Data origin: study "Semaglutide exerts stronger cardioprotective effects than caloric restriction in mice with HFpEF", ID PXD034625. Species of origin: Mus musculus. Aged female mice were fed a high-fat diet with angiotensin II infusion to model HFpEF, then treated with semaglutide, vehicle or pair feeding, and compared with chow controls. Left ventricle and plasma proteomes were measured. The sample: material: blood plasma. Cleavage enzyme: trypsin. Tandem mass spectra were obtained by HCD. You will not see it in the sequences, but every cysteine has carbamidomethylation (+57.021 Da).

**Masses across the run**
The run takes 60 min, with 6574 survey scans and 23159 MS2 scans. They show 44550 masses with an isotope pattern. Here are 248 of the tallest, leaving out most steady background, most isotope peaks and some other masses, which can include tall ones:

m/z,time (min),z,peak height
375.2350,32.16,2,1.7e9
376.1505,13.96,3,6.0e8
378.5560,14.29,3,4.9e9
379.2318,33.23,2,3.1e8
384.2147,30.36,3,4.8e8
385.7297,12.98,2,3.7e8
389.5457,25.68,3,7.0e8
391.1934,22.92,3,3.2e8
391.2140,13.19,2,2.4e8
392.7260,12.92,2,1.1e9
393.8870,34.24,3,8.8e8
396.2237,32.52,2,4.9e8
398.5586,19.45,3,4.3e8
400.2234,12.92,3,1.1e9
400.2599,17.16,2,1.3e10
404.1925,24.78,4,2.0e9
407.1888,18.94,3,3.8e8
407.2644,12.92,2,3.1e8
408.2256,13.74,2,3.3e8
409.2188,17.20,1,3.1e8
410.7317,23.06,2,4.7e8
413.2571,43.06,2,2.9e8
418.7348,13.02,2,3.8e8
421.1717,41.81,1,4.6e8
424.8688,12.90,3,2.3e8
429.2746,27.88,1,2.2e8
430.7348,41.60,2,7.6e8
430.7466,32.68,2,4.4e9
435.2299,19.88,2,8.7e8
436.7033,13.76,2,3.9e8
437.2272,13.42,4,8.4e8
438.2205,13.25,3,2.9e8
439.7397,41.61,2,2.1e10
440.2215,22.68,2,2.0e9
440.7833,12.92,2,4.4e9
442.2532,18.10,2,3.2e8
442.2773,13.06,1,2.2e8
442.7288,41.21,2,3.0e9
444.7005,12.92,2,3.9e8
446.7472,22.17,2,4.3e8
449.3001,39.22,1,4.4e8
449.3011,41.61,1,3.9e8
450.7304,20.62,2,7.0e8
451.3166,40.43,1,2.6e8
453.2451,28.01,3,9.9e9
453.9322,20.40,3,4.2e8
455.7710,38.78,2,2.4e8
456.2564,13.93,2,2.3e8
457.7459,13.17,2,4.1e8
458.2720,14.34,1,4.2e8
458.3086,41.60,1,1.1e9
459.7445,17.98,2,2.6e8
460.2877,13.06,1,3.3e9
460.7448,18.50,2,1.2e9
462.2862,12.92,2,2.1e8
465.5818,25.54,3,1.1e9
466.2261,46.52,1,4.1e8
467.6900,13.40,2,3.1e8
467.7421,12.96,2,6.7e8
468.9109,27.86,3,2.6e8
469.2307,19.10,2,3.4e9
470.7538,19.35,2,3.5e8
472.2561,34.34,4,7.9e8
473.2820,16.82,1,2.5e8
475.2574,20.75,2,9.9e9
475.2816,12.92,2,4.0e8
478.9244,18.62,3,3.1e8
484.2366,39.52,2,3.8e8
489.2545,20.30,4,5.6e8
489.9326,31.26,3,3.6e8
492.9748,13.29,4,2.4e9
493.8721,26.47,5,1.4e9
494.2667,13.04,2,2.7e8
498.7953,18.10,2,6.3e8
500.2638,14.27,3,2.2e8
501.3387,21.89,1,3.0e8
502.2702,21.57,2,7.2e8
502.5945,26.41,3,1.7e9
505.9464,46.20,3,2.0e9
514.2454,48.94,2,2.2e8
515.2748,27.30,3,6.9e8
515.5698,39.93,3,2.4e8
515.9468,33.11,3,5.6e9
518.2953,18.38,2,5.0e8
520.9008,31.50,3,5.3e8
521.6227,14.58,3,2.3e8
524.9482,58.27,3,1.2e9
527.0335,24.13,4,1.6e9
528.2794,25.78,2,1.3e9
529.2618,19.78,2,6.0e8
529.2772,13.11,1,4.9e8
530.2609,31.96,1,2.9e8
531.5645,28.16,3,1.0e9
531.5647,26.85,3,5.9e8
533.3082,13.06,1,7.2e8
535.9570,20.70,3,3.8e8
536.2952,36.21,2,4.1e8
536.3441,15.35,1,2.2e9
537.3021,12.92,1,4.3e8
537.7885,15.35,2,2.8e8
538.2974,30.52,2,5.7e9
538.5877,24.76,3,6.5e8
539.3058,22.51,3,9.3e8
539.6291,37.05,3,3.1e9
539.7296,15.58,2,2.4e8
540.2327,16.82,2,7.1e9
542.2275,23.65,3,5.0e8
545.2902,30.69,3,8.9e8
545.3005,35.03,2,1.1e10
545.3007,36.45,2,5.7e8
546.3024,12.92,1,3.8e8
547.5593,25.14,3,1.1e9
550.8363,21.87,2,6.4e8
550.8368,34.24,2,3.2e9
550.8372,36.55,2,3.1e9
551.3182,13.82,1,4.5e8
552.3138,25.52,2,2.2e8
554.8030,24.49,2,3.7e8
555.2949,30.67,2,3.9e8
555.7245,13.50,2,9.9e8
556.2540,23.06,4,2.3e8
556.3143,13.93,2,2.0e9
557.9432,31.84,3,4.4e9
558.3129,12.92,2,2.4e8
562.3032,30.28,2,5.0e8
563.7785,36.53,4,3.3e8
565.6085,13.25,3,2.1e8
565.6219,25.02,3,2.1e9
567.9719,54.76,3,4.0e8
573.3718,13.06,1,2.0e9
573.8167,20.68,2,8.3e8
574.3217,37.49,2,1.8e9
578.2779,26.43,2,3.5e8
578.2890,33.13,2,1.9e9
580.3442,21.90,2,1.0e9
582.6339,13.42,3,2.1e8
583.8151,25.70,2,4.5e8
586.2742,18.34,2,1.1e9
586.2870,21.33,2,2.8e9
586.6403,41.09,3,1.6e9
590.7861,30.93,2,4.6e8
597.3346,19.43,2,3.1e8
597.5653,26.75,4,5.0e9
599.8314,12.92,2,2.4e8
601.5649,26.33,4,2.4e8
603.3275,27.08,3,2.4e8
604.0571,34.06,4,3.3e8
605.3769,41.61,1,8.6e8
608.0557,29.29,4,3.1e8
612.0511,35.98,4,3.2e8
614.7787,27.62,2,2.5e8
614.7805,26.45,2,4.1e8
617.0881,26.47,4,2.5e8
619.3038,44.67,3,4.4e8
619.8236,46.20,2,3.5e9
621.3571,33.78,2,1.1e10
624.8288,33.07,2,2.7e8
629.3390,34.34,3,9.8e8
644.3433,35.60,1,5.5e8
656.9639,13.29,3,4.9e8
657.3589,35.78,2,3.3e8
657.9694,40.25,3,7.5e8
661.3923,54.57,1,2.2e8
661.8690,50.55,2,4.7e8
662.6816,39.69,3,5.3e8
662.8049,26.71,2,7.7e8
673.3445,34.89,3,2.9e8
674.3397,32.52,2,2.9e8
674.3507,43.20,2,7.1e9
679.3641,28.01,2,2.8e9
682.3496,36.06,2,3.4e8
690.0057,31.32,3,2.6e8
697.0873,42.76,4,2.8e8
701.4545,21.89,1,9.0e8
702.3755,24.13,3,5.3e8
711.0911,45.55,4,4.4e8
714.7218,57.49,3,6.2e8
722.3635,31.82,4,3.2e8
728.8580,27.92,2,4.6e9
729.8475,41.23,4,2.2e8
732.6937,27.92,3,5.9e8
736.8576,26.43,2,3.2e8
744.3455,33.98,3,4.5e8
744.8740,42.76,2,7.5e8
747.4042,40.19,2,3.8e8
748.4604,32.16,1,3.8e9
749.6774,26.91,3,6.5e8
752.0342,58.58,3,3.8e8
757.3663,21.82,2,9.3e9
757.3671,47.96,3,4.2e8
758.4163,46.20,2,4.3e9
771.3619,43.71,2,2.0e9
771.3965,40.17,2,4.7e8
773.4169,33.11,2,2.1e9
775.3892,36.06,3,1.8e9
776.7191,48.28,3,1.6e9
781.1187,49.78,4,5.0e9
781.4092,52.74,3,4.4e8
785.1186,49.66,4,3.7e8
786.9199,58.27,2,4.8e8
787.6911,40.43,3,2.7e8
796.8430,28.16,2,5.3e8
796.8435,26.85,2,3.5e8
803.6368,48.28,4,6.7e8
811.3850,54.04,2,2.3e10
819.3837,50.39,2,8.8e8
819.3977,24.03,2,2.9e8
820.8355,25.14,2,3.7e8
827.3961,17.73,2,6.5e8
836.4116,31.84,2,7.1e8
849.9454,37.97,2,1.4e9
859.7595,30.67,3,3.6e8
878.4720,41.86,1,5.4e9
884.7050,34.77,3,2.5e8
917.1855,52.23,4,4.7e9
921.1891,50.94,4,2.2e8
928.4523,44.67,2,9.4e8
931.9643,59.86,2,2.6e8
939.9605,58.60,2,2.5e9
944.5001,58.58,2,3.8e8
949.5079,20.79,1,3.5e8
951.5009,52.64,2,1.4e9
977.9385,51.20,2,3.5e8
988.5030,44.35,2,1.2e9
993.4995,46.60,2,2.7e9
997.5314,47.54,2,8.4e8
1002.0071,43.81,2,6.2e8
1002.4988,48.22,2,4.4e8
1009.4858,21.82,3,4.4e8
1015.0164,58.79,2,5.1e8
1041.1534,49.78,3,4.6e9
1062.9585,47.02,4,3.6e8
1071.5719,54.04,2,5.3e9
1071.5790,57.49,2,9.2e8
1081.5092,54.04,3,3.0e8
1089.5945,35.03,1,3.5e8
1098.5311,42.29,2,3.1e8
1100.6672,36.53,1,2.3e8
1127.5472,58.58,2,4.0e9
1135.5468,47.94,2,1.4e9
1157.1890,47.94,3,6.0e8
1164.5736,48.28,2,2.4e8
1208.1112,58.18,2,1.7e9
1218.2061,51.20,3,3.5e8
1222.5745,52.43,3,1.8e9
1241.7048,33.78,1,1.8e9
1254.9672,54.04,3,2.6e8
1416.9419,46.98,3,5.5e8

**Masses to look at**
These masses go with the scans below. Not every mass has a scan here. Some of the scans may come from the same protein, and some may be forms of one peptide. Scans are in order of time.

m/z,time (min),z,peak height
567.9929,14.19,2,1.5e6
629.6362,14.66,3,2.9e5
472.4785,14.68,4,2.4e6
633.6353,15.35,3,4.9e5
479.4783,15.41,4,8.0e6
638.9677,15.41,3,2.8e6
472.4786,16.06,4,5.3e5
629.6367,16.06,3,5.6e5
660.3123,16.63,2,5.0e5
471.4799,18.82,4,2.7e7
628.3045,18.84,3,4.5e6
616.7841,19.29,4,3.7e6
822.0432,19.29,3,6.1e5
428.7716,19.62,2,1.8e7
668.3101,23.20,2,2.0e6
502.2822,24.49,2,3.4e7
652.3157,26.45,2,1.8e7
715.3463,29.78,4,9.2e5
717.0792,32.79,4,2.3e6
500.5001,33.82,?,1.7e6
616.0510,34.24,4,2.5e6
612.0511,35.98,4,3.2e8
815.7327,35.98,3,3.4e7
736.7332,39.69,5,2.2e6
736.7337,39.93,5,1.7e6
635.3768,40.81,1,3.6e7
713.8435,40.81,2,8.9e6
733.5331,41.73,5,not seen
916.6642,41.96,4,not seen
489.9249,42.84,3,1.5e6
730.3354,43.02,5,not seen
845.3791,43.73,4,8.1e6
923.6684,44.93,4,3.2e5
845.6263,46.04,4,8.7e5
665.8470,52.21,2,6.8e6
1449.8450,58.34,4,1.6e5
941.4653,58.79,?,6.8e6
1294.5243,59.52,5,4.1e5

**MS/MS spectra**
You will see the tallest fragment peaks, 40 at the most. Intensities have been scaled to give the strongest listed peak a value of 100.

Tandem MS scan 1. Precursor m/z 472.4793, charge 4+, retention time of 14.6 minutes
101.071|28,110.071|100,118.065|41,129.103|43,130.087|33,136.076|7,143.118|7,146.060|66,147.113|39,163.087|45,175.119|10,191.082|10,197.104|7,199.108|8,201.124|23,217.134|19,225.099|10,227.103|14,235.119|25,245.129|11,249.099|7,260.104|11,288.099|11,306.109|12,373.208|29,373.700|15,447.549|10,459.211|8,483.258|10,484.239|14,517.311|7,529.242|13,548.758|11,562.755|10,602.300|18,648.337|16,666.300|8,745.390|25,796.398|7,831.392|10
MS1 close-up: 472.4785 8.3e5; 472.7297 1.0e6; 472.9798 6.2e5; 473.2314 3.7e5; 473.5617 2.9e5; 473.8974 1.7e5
Assigned peaks:
147.113 y1
373.208 y3
648.337 y5
745.390 y6
602.300 y10^2
306.109 b2
129.103 y1-H2O
130.087 y1-NH3
483.258 y4-H2O
484.239 y4-NH3
288.099 b2-H2O
529.242 b4-H2O
666.300 b5-H2O
562.755 b9-H2O^2
163.087 a1
197.104 internal HS-CO
199.108 internal PE-CO
217.134 internal PF-CO
225.099 internal HS
227.103 internal PE
235.119 internal HP
245.129 internal PF
459.211 internal HPHS
101.071 Imm-Q
110.071 Imm-H
ID: W[Trp->Kynurenin]DLQHPHSHPFQPEK 0.90
Source protein: Hepatocyte growth factor-like protein (Mst1, P26928)

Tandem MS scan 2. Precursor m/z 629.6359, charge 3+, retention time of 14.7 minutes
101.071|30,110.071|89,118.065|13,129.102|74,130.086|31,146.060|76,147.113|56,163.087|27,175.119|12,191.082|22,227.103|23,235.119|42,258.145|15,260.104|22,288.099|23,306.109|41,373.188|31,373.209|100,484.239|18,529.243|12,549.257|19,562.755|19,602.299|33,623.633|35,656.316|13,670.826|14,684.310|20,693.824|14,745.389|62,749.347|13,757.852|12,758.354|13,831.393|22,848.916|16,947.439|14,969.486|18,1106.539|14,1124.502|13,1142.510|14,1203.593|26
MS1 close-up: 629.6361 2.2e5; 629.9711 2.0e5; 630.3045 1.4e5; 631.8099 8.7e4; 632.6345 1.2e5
Same neutral mass as scan 1, in a different charge state and at about the same time. The peaks in common include scan 1's b2, y1, y3, y6 and y10^2.
Assigned peaks:
147.113 y1
373.209 y3
745.389 y6
969.486 y8
1106.539 y9
1203.593 y10
602.299 y10^2
670.826 y11^2
848.916 y14^2
306.109 b2
684.310 b5
1142.510 b9
693.824 b11^2
757.852 b12^2
129.102 y1-H2O
130.086 y1-NH3
258.145 y2-H2O
484.239 y4-NH3
288.099 b2-H2O
529.243 b4-H2O
1124.502 b9-H2O
562.755 b9-H2O^2
163.087 a1
656.316 a5
623.633 p-H2O^3
227.103 internal PE
235.119 internal HP
373.188 internal PFQ
101.071 Imm-Q
110.071 Imm-H
758.354 b12^2 iso1
ID: W[Trp->Kynurenin]DLQHPHSHPFQPEK 0.90
Source protein: Hepatocyte growth factor-like protein (Mst1, P26928)

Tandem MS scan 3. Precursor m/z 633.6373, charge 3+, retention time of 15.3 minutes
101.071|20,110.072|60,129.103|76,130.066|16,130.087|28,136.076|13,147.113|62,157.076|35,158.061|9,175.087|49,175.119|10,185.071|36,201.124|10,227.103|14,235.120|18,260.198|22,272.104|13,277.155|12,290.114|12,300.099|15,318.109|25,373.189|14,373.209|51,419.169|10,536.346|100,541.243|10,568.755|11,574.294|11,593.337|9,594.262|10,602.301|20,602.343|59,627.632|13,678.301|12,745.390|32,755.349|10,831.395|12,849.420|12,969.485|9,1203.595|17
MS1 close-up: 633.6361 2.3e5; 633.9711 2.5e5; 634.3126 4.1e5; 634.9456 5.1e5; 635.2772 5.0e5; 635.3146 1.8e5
Assigned peaks:
147.113 y1
373.209 y3
745.390 y6
969.485 y8
1203.595 y10
602.301 y10^2
318.109 b2
129.103 y1-H2O
130.087 y1-NH3
300.099 b2-H2O
541.243 b4-H2O
678.301 b5-H2O
568.755 b9-H2O^2
175.087 a1
290.114 a2
627.632 p-H2O^3
227.103 internal PE
235.120 internal HP
373.189 internal PFQ
101.071 Imm-Q
110.072 Imm-H
ID: W[Oxidation]DLQHPHSHPFQPEK 0.40 or none of these 0.60
Source protein: Hepatocyte growth factor-like protein (Mst1, P26928), if the peptide is right

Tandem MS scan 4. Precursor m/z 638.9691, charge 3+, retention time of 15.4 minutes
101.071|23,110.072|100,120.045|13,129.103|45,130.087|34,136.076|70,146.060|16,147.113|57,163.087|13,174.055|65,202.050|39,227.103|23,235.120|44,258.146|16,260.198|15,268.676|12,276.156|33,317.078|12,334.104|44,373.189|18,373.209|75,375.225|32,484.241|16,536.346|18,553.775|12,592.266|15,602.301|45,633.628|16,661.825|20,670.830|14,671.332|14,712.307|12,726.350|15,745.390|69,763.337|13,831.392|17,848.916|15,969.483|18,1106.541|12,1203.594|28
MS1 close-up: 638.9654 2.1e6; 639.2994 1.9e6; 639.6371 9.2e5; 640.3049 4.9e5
Compared with scan 1, this peptide measures about 28.00 Da heavier. Shared peaks include that scan's y1, y3, y6 and y10^2. Moved by the same mass: scan 1's b2 to 334.104.
Assigned peaks:
147.113 y1
276.156 y2
373.209 y3
745.390 y6
969.483 y8
1106.541 y9
553.775 y9^2
1203.594 y10
602.301 y10^2
670.830 y11^2
848.916 y14^2
334.104 b2
712.307 b5
129.103 y1-H2O
130.087 y1-NH3
258.146 y2-H2O
484.241 y4-NH3
661.825 y11-H2O^2
726.350 y12-NH3^2
763.337 b12-NH3^2
227.103 internal PE
235.120 internal HP
373.189 internal PFQ
101.071 Imm-Q
110.072 Imm-H
671.332 y11^2 iso1
ID: W[Dioxidation]DLQHPHSHPFQPEK 0.90
Source protein: Hepatocyte growth factor-like protein (Mst1, P26928)

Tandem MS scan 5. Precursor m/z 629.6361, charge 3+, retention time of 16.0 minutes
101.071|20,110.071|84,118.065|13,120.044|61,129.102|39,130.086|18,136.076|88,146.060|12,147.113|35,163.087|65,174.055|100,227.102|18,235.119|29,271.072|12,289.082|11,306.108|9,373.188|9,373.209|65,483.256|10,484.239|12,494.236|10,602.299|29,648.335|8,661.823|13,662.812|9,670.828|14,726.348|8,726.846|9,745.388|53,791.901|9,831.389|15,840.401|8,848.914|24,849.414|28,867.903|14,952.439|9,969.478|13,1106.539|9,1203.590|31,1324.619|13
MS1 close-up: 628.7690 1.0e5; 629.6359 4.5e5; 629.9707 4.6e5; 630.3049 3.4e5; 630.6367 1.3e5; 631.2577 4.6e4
The same precursor as scan 2. Shared peaks include that scan's y3, y6, y8, y9, y10, y10^2, y11^2 and y14^2.
Assigned peaks:
147.113 y1
373.209 y3
648.335 y5
745.388 y6
969.478 y8
1106.539 y9
1203.590 y10
602.299 y10^2
670.828 y11^2
848.914 y14^2
306.108 b2
129.102 y1-H2O
130.086 y1-NH3
483.256 y4-H2O
484.239 y4-NH3
661.823 y11-H2O^2
726.348 y12-NH3^2
840.401 y14-NH3^2
163.087 a1
227.102 internal PE
235.119 internal HP
373.188 internal PFQ
494.236 internal DLQH
101.071 Imm-Q
110.071 Imm-H
726.846 y12-NH3^2 iso1
849.414 y14^2 iso1
ID: W[Trp->Kynurenin]DLQHPHSHPFQPEK 0.90
Source protein: Hepatocyte growth factor-like protein (Mst1, P26928)

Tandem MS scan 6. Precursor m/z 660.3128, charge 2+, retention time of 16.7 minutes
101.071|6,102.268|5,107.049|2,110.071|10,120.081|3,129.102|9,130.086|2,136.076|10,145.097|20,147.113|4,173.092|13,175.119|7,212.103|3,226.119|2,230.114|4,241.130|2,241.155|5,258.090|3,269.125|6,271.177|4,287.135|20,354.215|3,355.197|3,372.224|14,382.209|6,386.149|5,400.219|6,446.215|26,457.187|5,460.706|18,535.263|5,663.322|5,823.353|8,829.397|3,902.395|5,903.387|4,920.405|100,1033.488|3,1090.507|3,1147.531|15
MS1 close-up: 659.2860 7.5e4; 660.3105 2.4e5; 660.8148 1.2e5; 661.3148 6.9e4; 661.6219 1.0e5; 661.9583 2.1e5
Assigned peaks:
175.119 y1
535.263 y4
663.322 y5
823.353 y6
920.405 y7
460.706 y7^2
1033.488 y8
1090.507 y9
1147.531 y10
173.092 b2
230.114 b3
287.135 b4
400.219 b5
446.215 y3-H2O
902.395 y7-H2O
903.387 y7-NH3
212.103 b3-H2O
269.125 b4-H2O
382.209 b5-H2O
145.097 a2
372.224 a5
258.090 internal PC
386.149 internal PCQ
457.187 internal PCQA
101.071 Imm-Q
ID: TAGGLPCQAW[Oxidation]SR 0.70 or none of these 0.30
Source protein: Hepatocyte growth factor-like protein (Mst1, P26928), if the peptide is right

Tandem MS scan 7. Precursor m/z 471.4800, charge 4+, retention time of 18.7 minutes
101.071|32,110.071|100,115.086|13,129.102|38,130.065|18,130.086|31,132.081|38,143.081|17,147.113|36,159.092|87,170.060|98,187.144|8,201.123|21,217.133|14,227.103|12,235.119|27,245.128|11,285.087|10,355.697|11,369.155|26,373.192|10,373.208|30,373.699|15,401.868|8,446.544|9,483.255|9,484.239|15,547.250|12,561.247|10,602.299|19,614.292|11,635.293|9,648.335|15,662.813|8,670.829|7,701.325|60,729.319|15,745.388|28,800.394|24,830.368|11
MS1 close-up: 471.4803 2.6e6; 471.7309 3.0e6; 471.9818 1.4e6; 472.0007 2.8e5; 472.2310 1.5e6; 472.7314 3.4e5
Against scan 2, the neutral mass is about 3.99 Da lighter. Recurring here: that scan's y1, y3, y6, y10^2 and y11^2.
Assigned peaks:
147.113 y1
373.208 y3
648.335 y5
745.388 y6
602.299 y10^2
401.868 y10^3
670.829 y11^2
129.102 y1-H2O
130.086 y1-NH3
483.255 y4-H2O
484.239 y4-NH3
561.247 b9-NH3^2
217.133 internal PF-CO
227.103 internal PE
235.119 internal HP
245.128 internal PF
101.071 Imm-Q
110.071 Imm-H
159.092 Imm-W
ID: WDLQHPHSHPFQPEK 0.90
Source protein: Hepatocyte growth factor-like protein (Mst1, P26928)

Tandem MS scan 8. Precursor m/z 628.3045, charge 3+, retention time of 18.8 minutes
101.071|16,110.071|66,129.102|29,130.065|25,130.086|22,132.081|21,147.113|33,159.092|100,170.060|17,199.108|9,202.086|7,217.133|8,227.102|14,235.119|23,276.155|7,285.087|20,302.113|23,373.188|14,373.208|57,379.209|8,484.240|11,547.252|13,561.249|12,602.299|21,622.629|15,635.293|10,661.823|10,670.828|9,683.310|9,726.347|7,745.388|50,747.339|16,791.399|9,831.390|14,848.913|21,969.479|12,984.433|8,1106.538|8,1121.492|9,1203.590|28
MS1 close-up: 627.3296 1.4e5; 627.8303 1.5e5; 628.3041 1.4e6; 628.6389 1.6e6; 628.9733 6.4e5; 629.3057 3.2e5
Same neutral mass as scan 7, in a different charge state and at about the same time. The peaks in common include that scan's y1, y3, y6, y10^2 and y11^2.
Assigned peaks:
147.113 y1
276.155 y2
373.208 y3
745.388 y6
969.479 y8
1106.538 y9
1203.590 y10
602.299 y10^2
670.828 y11^2
791.399 y13^2
848.913 y14^2
302.113 b2
129.102 y1-H2O
130.086 y1-NH3
484.240 y4-NH3
661.823 y11-H2O^2
726.347 y12-NH3^2
984.433 b8-NH3
1121.492 b9-NH3
561.249 b9-NH3^2
683.310 b11-NH3^2
747.339 b12-NH3^2
622.629 p-NH3^3
199.108 internal PE-CO
227.102 internal PE
235.119 internal HP
373.188 internal PFQ
379.209 internal LQH
101.071 Imm-Q
110.071 Imm-H
159.092 Imm-W
ID: WDLQHPHSHPFQPEK 0.99
Source protein: Hepatocyte growth factor-like protein (Mst1, P26928)

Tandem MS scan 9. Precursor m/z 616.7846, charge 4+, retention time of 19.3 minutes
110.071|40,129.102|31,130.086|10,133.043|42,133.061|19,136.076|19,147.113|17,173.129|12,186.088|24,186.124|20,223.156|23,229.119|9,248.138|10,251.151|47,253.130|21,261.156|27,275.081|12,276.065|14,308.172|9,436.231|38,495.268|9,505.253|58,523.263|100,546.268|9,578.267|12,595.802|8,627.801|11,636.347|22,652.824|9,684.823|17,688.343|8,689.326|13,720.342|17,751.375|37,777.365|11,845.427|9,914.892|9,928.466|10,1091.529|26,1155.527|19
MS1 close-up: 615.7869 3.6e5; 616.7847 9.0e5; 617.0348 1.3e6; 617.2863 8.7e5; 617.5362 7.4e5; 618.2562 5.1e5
Assigned peaks:
147.113 y1
261.156 y2
689.326 y5
845.427 y6
1155.527 y8
578.267 y8^2
627.801 y9^2
684.823 y10^2
720.342 y11^2
777.365 y12^2
914.892 y14^2
251.151 b2
308.172 b3
436.231 b4
523.263 b5
636.347 b6
751.375 b7
129.102 y1-H2O
130.086 y1-NH3
928.466 y7-CH4SO
1091.529 y8-CH4SO
546.268 y8-CH4SO^2
595.802 y9-CH4SO^2
652.824 y10-CH4SO^2
688.343 y11-CH4SO^2
505.253 b5-H2O
253.130 b5-H2O^2
223.156 a2
495.268 a5
186.088 internal GQ
229.119 internal LD
275.081 internal CN
276.065 internal DC
110.071 Imm-H
133.043 Imm-C(cam)
136.076 Imm-Y
ID: HLGQSLDCNANVYM[Oxidation]RPW[Oxidation]ENK 0.55 or HLGQSLDCNANVYM[Oxidation]RP[Oxidation]WENK 0.20 or none of these 0.25
Same sequence; the site is what is uncertain.
Source protein: Kininogen-1 (Kng1, O08677), if the peptide is right

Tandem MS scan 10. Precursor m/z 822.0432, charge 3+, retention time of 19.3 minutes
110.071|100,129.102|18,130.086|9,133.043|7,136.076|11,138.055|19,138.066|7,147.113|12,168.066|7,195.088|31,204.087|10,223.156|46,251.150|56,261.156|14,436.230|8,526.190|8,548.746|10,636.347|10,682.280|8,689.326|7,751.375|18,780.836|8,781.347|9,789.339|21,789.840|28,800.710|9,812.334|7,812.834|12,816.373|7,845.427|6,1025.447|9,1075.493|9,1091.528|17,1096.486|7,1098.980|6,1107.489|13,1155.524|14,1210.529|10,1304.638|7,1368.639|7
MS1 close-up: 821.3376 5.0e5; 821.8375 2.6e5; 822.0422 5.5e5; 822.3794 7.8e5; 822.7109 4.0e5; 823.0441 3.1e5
Assigned peaks:
147.113 y1
261.156 y2
689.326 y5
845.427 y6
1155.524 y8
1368.639 y10
1107.489 y18^2
251.150 b2
436.230 b4
636.347 b6
751.375 b7
1025.447 b9
1096.486 b10
548.746 b10^2
1210.529 b11
129.102 y1-H2O
130.086 y1-NH3
1091.528 y8-CH4SO
1304.638 y10-CH4SO
1075.493 y18-CH4SO^2
1098.980 y18-NH3^2
223.156 a2
800.710 p-CH4SO^3
816.373 p-NH3^3
110.071 Imm-H
133.043 Imm-C(cam)
136.076 Imm-Y
ID: HLGQSLDCNANVYM[Oxidation]RPW[Oxidation]ENK 0.55 or HLGQSLDCNANVYM[Oxidation]RP[Oxidation]WENK 0.20 or none of these 0.25
Same sequence; the site is what is uncertain.
Source protein: Kininogen-1 (Kng1, O08677), if the peptide is right

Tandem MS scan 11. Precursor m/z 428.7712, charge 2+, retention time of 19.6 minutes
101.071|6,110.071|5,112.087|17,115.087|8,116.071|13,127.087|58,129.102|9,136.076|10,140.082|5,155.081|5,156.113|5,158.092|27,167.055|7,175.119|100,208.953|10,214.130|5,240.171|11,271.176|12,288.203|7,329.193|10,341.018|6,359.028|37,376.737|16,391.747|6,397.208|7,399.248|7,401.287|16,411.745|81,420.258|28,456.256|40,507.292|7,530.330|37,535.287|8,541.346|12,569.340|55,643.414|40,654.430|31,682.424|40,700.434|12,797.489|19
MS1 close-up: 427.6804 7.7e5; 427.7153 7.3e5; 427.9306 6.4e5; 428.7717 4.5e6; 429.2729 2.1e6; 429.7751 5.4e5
Assigned peaks:
175.119 y1
288.203 y2
401.287 y3
530.330 y4
700.434 y6
456.256 b4
569.340 b5
682.424 b6
158.092 y1-NH3
271.176 y2-NH3
541.346 a5
654.430 a6
420.258 p-NH3^2
112.087 Imm-R-NH3
ID: RAVELLR 0.80 or RVAEILR 0.15
Another sequence also explains some of the peaks.
Source protein: Proteasome subunit beta type-2 (Psmb2, Q9R1P3), if the peptide is right

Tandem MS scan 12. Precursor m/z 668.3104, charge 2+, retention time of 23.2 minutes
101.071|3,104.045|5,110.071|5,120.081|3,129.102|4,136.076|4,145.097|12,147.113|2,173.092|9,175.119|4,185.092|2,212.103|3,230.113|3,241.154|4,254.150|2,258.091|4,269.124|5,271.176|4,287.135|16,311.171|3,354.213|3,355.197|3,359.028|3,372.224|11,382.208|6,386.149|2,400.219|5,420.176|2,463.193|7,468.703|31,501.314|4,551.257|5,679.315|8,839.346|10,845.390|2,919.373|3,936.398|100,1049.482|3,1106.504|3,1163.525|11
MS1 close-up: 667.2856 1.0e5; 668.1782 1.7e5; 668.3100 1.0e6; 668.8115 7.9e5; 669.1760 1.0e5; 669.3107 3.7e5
Assigned peaks:
175.119 y1
551.257 y4
679.315 y5
839.346 y6
420.176 y6^2
936.398 y7
468.703 y7^2
1049.482 y8
1106.504 y9
1163.525 y10
173.092 b2
230.113 b3
287.135 b4
400.219 b5
463.193 y3-NH3
919.373 y7-NH3
212.103 b3-H2O
269.124 b4-H2O
382.208 b5-H2O
145.097 a2
372.224 a5
258.091 internal PC
386.149 internal PCQ
101.071 Imm-Q
ID: TAGGLPCQAW[Dioxidation]SR 0.85 or none of these 0.15
Source protein: Hepatocyte growth factor-like protein (Mst1, P26928)

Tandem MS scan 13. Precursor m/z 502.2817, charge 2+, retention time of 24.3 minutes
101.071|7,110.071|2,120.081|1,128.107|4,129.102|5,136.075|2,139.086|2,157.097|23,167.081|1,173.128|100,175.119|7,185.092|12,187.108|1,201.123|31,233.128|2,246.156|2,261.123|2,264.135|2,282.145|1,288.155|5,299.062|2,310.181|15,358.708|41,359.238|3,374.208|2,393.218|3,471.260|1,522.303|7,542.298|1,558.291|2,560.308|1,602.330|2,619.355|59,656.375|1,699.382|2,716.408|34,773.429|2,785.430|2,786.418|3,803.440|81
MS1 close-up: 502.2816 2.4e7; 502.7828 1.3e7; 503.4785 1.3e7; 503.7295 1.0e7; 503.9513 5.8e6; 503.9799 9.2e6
Assigned peaks:
175.119 y1
246.156 y2
359.238 y3
522.303 y4
619.355 y5
310.181 y5^2
716.408 y6
358.708 y6^2
803.440 y7
201.123 b2
288.155 b3
602.330 y5-NH3
699.382 y6-NH3
785.430 y7-H2O
786.418 y7-NH3
393.218 y7-H2O^2
173.128 a2
157.097 internal SP-CO
167.081 internal SP-H2O
185.092 internal SP
187.108 internal VS
233.128 internal PY-CO
261.123 internal PY
264.135 internal SPP-H2O
282.145 internal SPP
374.208 internal PYI
471.260 internal PPYI
542.298 internal PPYIA
136.075 Imm-Y
ID: TVSPPYIAR 0.99
Source protein: Kininogen-1 (Kng1, O08677)

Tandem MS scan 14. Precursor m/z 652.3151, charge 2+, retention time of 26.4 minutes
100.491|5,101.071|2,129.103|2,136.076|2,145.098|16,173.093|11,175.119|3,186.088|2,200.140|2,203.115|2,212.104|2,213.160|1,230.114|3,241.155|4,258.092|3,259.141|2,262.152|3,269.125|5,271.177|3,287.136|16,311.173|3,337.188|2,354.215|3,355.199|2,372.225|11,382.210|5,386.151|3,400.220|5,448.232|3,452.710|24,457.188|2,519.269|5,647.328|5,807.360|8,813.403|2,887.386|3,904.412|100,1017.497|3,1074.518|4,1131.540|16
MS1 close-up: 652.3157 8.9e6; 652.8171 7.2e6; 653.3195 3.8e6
Against scan 12, the neutral mass is about 31.99 Da lighter. Recurring here: that scan's b2, b3, b4, b5 and y1. Shifted by that mass, divided by the ion's charge: that scan's y4 to 519.269, y5 to 647.328, y6 to 807.360, y7 to 904.412, y7^2 to 452.710.
Assigned peaks:
175.119 y1
262.152 y2
448.232 y3
519.269 y4
647.328 y5
807.360 y6
904.412 y7
452.710 y7^2
1017.497 y8
1074.518 y9
1131.540 y10
173.093 b2
230.114 b3
287.136 b4
400.220 b5
887.386 y7-NH3
212.104 b3-H2O
269.125 b4-H2O
382.210 b5-H2O
145.098 a2
259.141 a4
372.225 a5
186.088 internal AGG
258.092 internal PC
386.151 internal PCQ
457.188 internal PCQA
101.071 Imm-Q
ID: TAGGLPCQAWSR 0.99
Source protein: Hepatocyte growth factor-like protein (Mst1, P26928)

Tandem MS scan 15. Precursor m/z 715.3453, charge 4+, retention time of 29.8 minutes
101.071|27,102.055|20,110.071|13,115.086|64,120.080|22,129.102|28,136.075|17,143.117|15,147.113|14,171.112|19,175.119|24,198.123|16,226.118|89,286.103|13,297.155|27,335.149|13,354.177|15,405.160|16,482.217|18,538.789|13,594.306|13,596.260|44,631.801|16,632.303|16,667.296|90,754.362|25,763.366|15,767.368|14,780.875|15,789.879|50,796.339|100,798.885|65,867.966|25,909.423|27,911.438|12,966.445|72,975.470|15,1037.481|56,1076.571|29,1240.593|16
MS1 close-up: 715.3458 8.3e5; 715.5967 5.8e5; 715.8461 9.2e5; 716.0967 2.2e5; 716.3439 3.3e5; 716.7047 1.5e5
Assigned peaks:
175.119 y1
335.149 y2
482.217 y3
596.260 y4
667.296 y5
796.339 y6
909.423 y7
966.445 y8
1037.481 y9
631.801 y11^2
405.160 b4
767.368 b7
1240.593 b11
763.366 b14^2
798.885 b15^2
911.438 b17^2
975.470 b19^2
286.103 b3-H2O
754.362 b14-H2O^2
789.879 b15-H2O^2
143.117 internal GL-CO
171.112 internal GL
198.123 internal PQ-CO
226.118 internal PQ
297.155 internal APQ
354.177 internal PQAG
101.071 Imm-Q
102.055 Imm-E
110.071 Imm-H
120.080 Imm-F
632.303 y11^2 iso1
ID: SSETPHKPQFTPTSAPQAGLEANFCR 0.99
Source protein: Hepatocyte growth factor-like protein (Mst1, P26928)

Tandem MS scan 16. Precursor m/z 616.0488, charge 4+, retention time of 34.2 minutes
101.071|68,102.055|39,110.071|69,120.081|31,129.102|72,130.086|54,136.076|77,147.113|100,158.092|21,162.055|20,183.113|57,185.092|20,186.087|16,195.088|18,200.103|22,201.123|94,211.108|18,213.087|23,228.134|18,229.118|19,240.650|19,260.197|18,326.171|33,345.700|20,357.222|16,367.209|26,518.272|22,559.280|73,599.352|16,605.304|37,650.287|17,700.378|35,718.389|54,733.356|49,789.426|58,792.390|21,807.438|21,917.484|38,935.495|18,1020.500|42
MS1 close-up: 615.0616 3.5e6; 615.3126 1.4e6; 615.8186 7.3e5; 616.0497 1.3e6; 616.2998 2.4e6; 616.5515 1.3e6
Assigned peaks:
147.113 y1
733.356 y5
650.287 y10^2
229.118 b2
807.438 b8
935.495 b9
129.102 y1-H2O
130.086 y1-NH3
211.108 b2-H2O
518.272 b5-H2O
605.304 b6-H2O
718.389 b7-H2O
789.426 b8-H2O
917.484 b9-H2O
102.055 a1
201.123 a2
158.092 internal NA-CO
186.087 internal NA
195.088 internal GH
200.103 internal AQ
228.134 internal LN
101.071 Imm-Q
110.071 Imm-H
120.081 Imm-F
136.076 Imm-Y
ID: EVLGHSIAQLNAENDHP[Oxidation]FYYK 0.25 or none of these 0.75
Source protein: Kininogen-1 (Kng1, O08677), if the peptide is right

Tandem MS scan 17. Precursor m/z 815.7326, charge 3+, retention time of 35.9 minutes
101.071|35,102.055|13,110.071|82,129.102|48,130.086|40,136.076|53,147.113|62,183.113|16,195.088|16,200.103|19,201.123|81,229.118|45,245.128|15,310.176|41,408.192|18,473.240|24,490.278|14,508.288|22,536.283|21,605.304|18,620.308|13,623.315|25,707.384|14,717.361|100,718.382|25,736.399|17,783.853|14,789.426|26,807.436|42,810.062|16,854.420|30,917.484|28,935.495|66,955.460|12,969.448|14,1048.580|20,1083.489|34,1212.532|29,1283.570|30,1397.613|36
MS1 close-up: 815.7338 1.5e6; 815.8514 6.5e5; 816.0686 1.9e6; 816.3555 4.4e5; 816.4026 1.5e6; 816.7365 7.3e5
Assigned peaks:
147.113 y1
310.176 y2
473.240 y3
620.308 y4
717.361 y5
854.420 y6
969.448 y7
1083.489 y8
1212.532 y9
1283.570 y10
1397.613 y11
955.460 y16^2
229.118 b2
536.283 b5
623.315 b6
736.399 b7
807.436 b8
935.495 b9
1048.580 b10
129.102 y1-H2O
130.086 y1-NH3
605.304 b6-H2O
718.382 b7-H2O
789.426 b8-H2O
917.484 b9-H2O
102.055 a1
201.123 a2
508.288 a5
810.062 p-NH3^3
195.088 internal GH
200.103 internal AQ
245.128 internal PF
408.192 internal PFY
101.071 Imm-Q
110.071 Imm-H
136.076 Imm-Y
ID: EVLGHSIAQLNAENDHPFYYK 0.99
Source protein: Kininogen-1 (Kng1, O08677)

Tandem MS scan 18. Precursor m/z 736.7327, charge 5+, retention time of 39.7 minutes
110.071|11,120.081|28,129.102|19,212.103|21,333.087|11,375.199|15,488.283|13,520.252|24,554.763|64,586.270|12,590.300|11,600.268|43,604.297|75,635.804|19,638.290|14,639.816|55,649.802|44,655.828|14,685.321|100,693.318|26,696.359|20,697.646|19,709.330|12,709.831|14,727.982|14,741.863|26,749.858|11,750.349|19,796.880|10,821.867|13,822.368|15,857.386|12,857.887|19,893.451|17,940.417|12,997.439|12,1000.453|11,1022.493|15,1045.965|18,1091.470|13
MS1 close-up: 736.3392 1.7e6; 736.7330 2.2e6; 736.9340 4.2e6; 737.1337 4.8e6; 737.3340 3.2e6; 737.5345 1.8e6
Assigned peaks:
375.199 y3
488.283 y4
821.867 y13^2
520.252 b9^2
600.268 b10^2
649.802 b11^2
685.321 b12^2
741.863 b13^2
129.102 y1-H2O
333.087 internal GDC
110.071 Imm-H
120.081 Imm-F
822.368 y13^2 iso1
ID: ERFPSLHGDCVALPNGDDGECRGNLFM[Dioxidation]DINNK 0.35 or none of these 0.65
Source protein: Kininogen-1 (Kng1, O08677), if the peptide is right

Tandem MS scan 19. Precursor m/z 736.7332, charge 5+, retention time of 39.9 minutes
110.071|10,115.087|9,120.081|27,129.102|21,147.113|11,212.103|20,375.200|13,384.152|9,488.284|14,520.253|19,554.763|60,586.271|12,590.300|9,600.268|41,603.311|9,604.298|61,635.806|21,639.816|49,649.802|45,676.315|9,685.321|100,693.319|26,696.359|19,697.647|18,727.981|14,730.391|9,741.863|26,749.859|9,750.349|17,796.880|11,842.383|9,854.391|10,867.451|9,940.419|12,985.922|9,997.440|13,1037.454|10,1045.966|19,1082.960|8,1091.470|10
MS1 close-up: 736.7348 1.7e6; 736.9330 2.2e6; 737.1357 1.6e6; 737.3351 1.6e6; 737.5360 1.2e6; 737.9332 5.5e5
Assigned peaks:
147.113 y1
375.200 y3
488.284 y4
603.311 y5
730.391 b6
867.451 b7
520.253 b9^2
600.268 b10^2
649.802 b11^2
685.321 b12^2
741.863 b13^2
129.102 y1-H2O
676.315 b12-H2O^2
212.103 internal PN
384.152 internal PNGD
110.071 Imm-H
120.081 Imm-F
ID: ERFPSLHGDCVALPNGDDGECRGNLFM[Dioxidation]DINNK 0.35 or none of these 0.65
Source protein: Kininogen-1 (Kng1, O08677), if the peptide is right

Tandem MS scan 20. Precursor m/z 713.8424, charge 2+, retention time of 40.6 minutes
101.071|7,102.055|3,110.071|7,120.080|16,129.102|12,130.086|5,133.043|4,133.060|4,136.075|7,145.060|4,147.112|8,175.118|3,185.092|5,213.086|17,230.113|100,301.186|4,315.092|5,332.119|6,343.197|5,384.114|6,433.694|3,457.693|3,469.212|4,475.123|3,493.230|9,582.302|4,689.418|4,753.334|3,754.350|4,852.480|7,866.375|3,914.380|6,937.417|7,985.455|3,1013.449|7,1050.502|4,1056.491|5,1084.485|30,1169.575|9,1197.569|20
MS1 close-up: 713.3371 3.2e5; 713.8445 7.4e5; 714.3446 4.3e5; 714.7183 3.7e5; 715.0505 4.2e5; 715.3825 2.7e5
Assigned peaks:
133.060 y1
230.113 y2
343.197 y3
582.302 b5
754.350 b7
914.380 b8
457.693 b8^2
1013.449 b9
1084.485 b10
1197.569 b11
213.086 y2-NH3
985.455 a9
1056.491 a10
1169.575 a11
185.092 internal PS
110.071 Imm-H
120.080 Imm-F
133.043 Imm-C(cam)
ID: FPSLHGDCVALPN 0.98
Source protein: Kininogen-1 (Kng1, O08677)

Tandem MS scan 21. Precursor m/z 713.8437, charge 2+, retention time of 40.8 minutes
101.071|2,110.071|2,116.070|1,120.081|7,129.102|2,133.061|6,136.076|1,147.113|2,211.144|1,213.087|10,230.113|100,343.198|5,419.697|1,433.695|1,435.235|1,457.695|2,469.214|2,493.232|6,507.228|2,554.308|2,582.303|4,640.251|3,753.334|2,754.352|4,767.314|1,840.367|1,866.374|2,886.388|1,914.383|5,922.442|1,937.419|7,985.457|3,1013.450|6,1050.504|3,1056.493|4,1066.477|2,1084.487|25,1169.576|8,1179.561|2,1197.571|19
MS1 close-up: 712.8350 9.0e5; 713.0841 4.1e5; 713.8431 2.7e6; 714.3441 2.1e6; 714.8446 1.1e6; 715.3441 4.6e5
The same precursor as scan 20 and at about the same time. Shared peaks include scan 20's b8, b8^2, b9, b10, b11, y1, y2 and y3.
Assigned peaks:
133.061 y1
230.113 y2
343.198 y3
582.303 b5
754.352 b7
914.383 b8
457.695 b8^2
1013.450 b9
507.228 b9^2
1084.487 b10
1197.571 b11
213.087 y2-NH3
1066.477 b10-H2O
1179.561 b11-H2O
554.308 a5
886.388 a8
985.457 a9
1056.493 a10
1169.576 a11
211.144 internal LP
435.235 internal PSLH
110.071 Imm-H
120.081 Imm-F
ID: FPSLHGDCVALPN 0.98
Source protein: Kininogen-1 (Kng1, O08677)

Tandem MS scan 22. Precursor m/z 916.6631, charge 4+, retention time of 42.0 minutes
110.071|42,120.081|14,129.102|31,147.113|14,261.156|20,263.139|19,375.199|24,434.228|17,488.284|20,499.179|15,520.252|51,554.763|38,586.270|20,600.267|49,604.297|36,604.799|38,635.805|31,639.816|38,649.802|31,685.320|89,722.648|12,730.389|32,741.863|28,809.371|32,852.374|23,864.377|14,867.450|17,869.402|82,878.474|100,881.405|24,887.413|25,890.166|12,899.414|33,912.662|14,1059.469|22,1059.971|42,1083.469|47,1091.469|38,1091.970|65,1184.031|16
Assigned peaks:
147.113 y1
261.156 y2
375.199 y3
488.284 y4
1091.469 y19^2
730.389 b6
867.450 b7
434.228 b7^2
520.252 b9^2
600.267 b10^2
649.802 b11^2
685.320 b12^2
741.863 b13^2
1059.469 b28^3
129.102 y1-H2O
499.179 internal PNGDD
110.071 Imm-H
120.081 Imm-F
1091.970 y19^2 iso1
ID: ERFPSLHGDCVALPNGDDGECRGNLFM[Oxidation]DINNK 0.90
Source protein: Kininogen-1 (Kng1, O08677)

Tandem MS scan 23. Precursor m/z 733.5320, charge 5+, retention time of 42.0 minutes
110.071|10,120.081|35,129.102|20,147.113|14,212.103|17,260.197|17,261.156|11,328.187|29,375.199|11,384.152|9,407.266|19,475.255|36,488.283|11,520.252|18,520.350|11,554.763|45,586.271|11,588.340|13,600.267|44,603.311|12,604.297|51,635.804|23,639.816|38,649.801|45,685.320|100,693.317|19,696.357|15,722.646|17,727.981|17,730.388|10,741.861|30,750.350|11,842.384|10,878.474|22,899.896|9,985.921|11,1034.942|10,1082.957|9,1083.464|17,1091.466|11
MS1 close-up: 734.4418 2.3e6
Same neutral mass as scan 22, at another charge and at about the same time. Shared peaks include scan 22's b11^2, b12^2, b13^2, y1, y2, y3, y4 and y19^2.
Assigned peaks:
147.113 y1
261.156 y2
375.199 y3
488.283 y4
603.311 y5
750.350 y6
842.384 y14^2
899.896 y15^2
985.921 y17^2
1091.466 y19^2
727.981 y19^3
730.388 b6
520.252 b9^2
600.267 b10^2
649.801 b11^2
685.320 b12^2
741.861 b13^2
129.102 y1-H2O
1082.957 y19-NH3^2
212.103 internal PN
384.152 internal PNGD
110.071 Imm-H
120.081 Imm-F
1083.464 y19-NH3^2 iso1
ID: ERFPSLHGDCVALPNGDDGECRGNLFM[Oxidation]DINNK 0.90
Source protein: Kininogen-1 (Kng1, O08677)

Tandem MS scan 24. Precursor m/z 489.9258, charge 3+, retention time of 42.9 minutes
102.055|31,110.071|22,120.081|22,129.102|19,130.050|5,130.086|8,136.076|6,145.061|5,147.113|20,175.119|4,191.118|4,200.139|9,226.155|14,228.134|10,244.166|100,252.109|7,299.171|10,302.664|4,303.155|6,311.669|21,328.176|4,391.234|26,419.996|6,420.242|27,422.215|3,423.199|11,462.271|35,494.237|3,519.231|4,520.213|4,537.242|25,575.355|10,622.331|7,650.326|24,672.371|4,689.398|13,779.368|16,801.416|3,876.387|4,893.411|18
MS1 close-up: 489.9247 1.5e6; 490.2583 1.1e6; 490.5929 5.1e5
Assigned peaks:
147.113 y1
244.166 y2
391.234 y3
462.271 y4
575.355 y5
689.398 y6
423.199 b4
537.242 b5
650.326 b6
779.368 b7
893.411 b8
129.102 y1-H2O
130.086 y1-NH3
226.155 y2-H2O
672.371 y6-NH3
801.416 y7-NH3
519.231 b5-H2O
520.213 b5-NH3
876.387 b8-NH3
145.061 a2
622.331 a6
200.139 internal NL-CO
228.134 internal NL
252.109 internal HN
299.171 internal NIA
422.215 internal GIHN
494.237 internal HNLE
102.055 Imm-E
110.071 Imm-H
120.081 Imm-F
ID: DGIHNLENIAFPK 0.99
Source protein: Proteasome subunit beta type-2 (Psmb2, Q9R1P3)

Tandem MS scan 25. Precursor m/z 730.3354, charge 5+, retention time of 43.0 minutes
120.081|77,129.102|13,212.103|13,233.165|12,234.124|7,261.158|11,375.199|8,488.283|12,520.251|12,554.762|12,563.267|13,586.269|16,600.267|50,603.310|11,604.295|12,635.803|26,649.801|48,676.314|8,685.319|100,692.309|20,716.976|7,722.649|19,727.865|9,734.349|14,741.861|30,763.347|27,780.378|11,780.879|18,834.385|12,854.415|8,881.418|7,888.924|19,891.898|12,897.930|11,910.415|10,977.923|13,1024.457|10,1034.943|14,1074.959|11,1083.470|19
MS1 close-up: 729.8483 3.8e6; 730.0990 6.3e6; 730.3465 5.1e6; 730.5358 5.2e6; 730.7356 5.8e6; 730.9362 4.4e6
Against scan 22, the neutral mass is about 15.98 Da lighter. The peaks in common include scan 22's b9^2, b10^2, b11^2, b12^2, b13^2, y2, y3 and y4. Moved by the same mass, divided by the ion's charge: scan 22's y19^2 to 1083.470.
Assigned peaks:
261.158 y2
375.199 y3
488.283 y4
603.310 y5
734.349 y6
881.418 y7
834.385 y14^2
891.898 y15^2
977.923 y17^2
1034.943 y18^2
1083.470 y19^2
722.649 y19^3
520.251 b9^2
600.267 b10^2
649.801 b11^2
685.319 b12^2
741.861 b13^2
129.102 y1-H2O
676.314 b12-H2O^2
212.103 internal PN
120.081 Imm-F
ID: ERFPSLHGDCVALPNGDDGECRGNLFMDINNK 0.90
Source protein: Kininogen-1 (Kng1, O08677)
Apparently also in the isolation window: FLEEAKNHYQAEVFSVNFAESEEAK (4+), giving y5 563.267, y6 692.309, y7 763.347, y8 910.415, y9 1024.457

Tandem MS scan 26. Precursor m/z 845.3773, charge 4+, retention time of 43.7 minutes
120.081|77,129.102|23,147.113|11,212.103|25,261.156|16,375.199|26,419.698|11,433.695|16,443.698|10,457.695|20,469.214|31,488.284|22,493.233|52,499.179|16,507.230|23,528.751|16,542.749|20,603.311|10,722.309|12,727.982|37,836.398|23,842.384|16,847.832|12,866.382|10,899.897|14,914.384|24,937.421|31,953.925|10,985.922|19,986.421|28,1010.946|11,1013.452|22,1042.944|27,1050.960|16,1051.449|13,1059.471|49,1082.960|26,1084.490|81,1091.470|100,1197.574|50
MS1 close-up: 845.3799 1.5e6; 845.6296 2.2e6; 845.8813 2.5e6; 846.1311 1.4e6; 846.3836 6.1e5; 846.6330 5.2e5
Relative to scan 22, this peptide measures about 285.14 Da lighter. The peaks in common include that scan's y1, y2, y3, y4 and y19^2. Moved by the same mass, divided by the ion's charge: scan 22's b10^2 to 457.695 (b8^2 here), b11^2 to 507.230 (b9^2 here), b12^2 to 542.749 (b10^2 here).
Assigned peaks:
147.113 y1
261.156 y2
375.199 y3
488.284 y4
603.311 y5
842.384 y14^2
899.897 y15^2
985.922 y17^2
1042.944 y18^2
1091.470 y19^2
727.982 y19^3
914.384 b8
457.695 b8^2
1013.452 b9
507.230 b9^2
1084.490 b10
542.749 b10^2
1197.574 b11
129.102 y1-H2O
953.925 y17-CH4SO^2
1010.946 y18-CH4SO^2
1059.471 y19-CH4SO^2
1082.960 y19-NH3^2
212.103 internal PN
499.179 internal PNGDD
120.081 Imm-F
986.421 y17^2 iso1
ID: FPSLHGDCVALPNGDDGECRGNLFM[Oxidation]DINNK 0.90
Source protein: Kininogen-1 (Kng1, O08677)

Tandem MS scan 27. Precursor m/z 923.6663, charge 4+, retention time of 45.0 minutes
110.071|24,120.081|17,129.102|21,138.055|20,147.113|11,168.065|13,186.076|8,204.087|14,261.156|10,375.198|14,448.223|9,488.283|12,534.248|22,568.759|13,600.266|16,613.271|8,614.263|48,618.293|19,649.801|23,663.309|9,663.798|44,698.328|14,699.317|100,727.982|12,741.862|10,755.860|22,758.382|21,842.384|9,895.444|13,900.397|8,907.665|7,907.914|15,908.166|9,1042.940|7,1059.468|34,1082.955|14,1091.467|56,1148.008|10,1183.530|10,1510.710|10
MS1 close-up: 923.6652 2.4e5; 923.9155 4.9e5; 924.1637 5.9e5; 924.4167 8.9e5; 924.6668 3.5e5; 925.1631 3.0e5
Assigned peaks:
147.113 y1
261.156 y2
375.198 y3
488.283 y4
842.384 y14^2
600.266 y15^3
1042.940 y18^2
1091.467 y19^2
727.982 y19^3
1148.008 y20^2
1183.530 y21^2
758.382 b6
895.444 b7
448.223 b7^2
534.248 b9^2
614.263 b10^2
663.798 b11^2
699.317 b12^2
1510.710 b13
755.860 b13^2
129.102 y1-H2O
1059.468 y19-CH4SO^2
1082.955 y19-NH3^2
907.665 p-CH4SO^4
110.071 Imm-H
120.081 Imm-F
907.914 p-CH4SO^4 iso1
908.166 p-CH4SO^4 iso2
ID: [Formyl]-ERFPSLHGDCVALPNGDDGECRGNLFM[Oxidation]DINNK 0.25 or ERFPS[Formyl]LHGDCVALPNGDDGECRGNLFM[Oxidation]DINNK 0.10 or none of these 0.65
Same sequence; the site is what is uncertain.
Source protein: Kininogen-1 (Kng1, O08677), if the peptide is right

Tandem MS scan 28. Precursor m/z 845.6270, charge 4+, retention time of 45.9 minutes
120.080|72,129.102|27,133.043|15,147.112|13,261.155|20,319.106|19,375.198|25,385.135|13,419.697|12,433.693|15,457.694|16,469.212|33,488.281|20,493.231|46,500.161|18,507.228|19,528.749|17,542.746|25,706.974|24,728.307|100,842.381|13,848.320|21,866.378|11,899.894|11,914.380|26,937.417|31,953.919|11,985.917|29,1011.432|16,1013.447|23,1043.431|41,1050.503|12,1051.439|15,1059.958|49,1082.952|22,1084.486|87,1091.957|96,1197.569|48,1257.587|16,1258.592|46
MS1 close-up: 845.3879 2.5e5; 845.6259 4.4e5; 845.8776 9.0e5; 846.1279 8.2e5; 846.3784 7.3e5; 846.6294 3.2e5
Relative to scan 26, this peptide measures about 1.00 Da heavier. Recurring here: that scan's b11, y1, y2, y3, y4, y14^2, y15^2 and y17^2. Moved by the same mass, divided by the ion's charge: scan 26's y18^2 to 1043.431, y19^2 to 1091.957, y19^3 to 728.307.
Assigned peaks:
147.112 y1
261.155 y2
375.198 y3
488.281 y4
842.381 y14^2
899.894 y15^2
985.917 y17^2
1043.431 y18^2
1091.957 y19^2
728.307 y19^3
914.380 b8
457.694 b8^2
1013.447 b9
507.228 b9^2
1084.486 b10
542.746 b10^2
1197.569 b11
129.102 y1-H2O
953.919 y17-CH4SO^2
1011.432 y18-CH4SO^2
1059.958 y19-CH4SO^2
1082.952 y19-H2O^2
385.135 internal PN[Deamidated]GD
500.161 internal PN[Deamidated]GDD
120.080 Imm-F
133.043 Imm-C(cam)
ID: FPSLHGDCVALPN[Deamidated]GDDGECRGNLFM[Oxidation]DINNK 0.90
Source protein: Kininogen-1 (Kng1, O08677)

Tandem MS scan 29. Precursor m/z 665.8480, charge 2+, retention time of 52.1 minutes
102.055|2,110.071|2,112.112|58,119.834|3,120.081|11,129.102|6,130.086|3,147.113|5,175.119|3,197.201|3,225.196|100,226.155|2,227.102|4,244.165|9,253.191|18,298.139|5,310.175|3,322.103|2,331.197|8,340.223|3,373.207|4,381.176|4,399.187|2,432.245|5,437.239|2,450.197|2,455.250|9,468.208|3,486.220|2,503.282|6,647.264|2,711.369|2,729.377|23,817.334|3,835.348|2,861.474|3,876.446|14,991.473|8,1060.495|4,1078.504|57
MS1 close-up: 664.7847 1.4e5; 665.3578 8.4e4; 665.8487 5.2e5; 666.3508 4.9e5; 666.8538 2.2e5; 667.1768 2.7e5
Assigned peaks:
147.113 y1
244.165 y2
331.197 y3
432.245 y4
503.282 y5
729.377 y7
876.446 y8
991.473 y9
1078.504 y10
253.191 b2
340.223 b3
455.250 b4
129.102 y1-H2O
130.086 y1-NH3
226.155 y2-H2O
711.369 y7-H2O
1060.495 y10-H2O
437.239 b4-H2O
112.112 a1
225.196 a2
227.102 internal PE
298.139 internal PEA
399.187 internal PEAT
486.220 internal PEATS
102.055 Imm-E
120.081 Imm-F
ID: [Delta:H(2)C(2)]-LISDFPEATSPK 0.80 or none of these 0.20
Source protein: Kininogen-1 (Kng1, O08677), if the peptide is right

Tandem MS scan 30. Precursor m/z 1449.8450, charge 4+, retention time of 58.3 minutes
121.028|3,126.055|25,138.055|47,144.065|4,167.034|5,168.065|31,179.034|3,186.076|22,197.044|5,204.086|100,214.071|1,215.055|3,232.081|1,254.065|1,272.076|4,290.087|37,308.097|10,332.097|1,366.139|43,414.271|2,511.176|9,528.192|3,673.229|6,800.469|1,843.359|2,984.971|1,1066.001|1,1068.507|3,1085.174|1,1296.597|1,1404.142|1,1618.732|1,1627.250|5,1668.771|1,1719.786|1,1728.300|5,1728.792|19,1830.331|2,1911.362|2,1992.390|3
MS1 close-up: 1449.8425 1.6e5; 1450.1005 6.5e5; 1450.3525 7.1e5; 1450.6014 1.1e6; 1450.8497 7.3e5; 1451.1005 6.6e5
Assigned peaks: no ion series assigned
ID: not identified

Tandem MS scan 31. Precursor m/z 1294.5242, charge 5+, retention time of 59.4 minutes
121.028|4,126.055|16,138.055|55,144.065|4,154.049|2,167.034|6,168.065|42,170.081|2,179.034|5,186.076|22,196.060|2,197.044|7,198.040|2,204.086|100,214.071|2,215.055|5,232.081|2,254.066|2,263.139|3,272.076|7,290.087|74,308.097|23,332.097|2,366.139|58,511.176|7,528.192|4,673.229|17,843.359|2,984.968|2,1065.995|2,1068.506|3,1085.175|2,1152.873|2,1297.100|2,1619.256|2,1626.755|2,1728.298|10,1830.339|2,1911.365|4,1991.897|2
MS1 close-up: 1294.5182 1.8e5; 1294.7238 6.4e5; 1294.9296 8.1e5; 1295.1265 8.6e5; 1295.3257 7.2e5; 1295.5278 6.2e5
Assigned peaks: no ion series assigned
ID: no peptide assigned

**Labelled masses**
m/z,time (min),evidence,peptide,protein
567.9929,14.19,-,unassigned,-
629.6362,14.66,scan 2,W[Trp->Kynurenin]DLQHPHSHPFQPEK,Mst1
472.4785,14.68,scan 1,W[Trp->Kynurenin]DLQHPHSHPFQPEK,Mst1
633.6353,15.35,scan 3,W[Oxidation]DLQHPHSHPFQPEK (only a guess),"Mst1, if the peptide is right"
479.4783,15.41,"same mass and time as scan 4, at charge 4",W[Dioxidation]DLQHPHSHPFQPEK,Mst1
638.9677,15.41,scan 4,W[Dioxidation]DLQHPHSHPFQPEK,Mst1
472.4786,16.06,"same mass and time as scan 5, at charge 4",W[Trp->Kynurenin]DLQHPHSHPFQPEK,Mst1
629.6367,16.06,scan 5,W[Trp->Kynurenin]DLQHPHSHPFQPEK,Mst1
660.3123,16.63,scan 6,TAGGLPCQAW[Oxidation]SR (uncertain),"Mst1, if the peptide is right"
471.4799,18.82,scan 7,WDLQHPHSHPFQPEK,Mst1
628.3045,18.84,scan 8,WDLQHPHSHPFQPEK,Mst1
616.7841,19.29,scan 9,HLGQSLDCNANVYM[Oxidation]RPW[Oxidation]ENK (uncertain),"Kng1, if the peptide is right"
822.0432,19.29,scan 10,HLGQSLDCNANVYM[Oxidation]RPW[Oxidation]ENK (uncertain),"Kng1, if the peptide is right"
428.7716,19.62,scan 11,RAVELLR (uncertain),"Psmb2, if the peptide is right"
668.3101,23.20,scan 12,TAGGLPCQAW[Dioxidation]SR,Mst1
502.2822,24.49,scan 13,TVSPPYIAR,Kng1
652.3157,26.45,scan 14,TAGGLPCQAWSR,Mst1
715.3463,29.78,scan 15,SSETPHKPQFTPTSAPQAGLEANFCR,Mst1
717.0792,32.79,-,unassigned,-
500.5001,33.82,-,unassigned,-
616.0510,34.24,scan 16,EVLGHSIAQLNAENDHP[Oxidation]FYYK (only a guess),"Kng1, if the peptide is right"
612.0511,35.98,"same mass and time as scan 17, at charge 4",EVLGHSIAQLNAENDHPFYYK,Kng1
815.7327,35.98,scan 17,EVLGHSIAQLNAENDHPFYYK,Kng1
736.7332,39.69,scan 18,ERFPSLHGDCVALPNGDDGECRGNLFM[Dioxidation]DINNK (only a guess),"Kng1, if the peptide is right"
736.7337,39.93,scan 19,ERFPSLHGDCVALPNGDDGECRGNLFM[Dioxidation]DINNK (only a guess),"Kng1, if the peptide is right"
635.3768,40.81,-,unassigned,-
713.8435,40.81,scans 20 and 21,FPSLHGDCVALPN,Kng1
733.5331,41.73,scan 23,ERFPSLHGDCVALPNGDDGECRGNLFM[Oxidation]DINNK,Kng1
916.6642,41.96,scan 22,ERFPSLHGDCVALPNGDDGECRGNLFM[Oxidation]DINNK,Kng1
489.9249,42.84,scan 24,DGIHNLENIAFPK,Psmb2
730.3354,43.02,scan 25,ERFPSLHGDCVALPNGDDGECRGNLFMDINNK,Kng1
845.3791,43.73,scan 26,FPSLHGDCVALPNGDDGECRGNLFM[Oxidation]DINNK,Kng1
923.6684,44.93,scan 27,[Formyl]-ERFPSLHGDCVALPNGDDGECRGNLFM[Oxidation]DINNK (only a guess),"Kng1, if the peptide is right"
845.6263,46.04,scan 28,FPSLHGDCVALPN[Deamidated]GDDGECRGNLFM[Oxidation]DINNK,Kng1
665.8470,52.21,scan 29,[Delta:H(2)C(2)]-LISDFPEATSPK (uncertain),"Kng1, if the peptide is right"
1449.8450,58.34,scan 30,unassigned,-
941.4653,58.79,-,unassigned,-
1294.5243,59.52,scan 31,unassigned,-

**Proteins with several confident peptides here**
- Scans 1, 2, 4, 5, 7, 8, 12, 14 and 15: 3 peptides of Hepatocyte growth factor-like protein (Mst1, P26928). These scans cover residues 125-136, 215-229 and 404-429 of its 716 residues. Scans 3 and 6 may belong here too.
- Scans 13, 17, 20, 21, 22, 23, 25, 26 and 28: 5 peptides of Kininogen-1 (Kng1, O08677). These scans cover residues 208-239, 279-299 and 400-408 of its 661 residues. Scans 9, 10, 16, 18, 19, 27 and 29 may belong here too.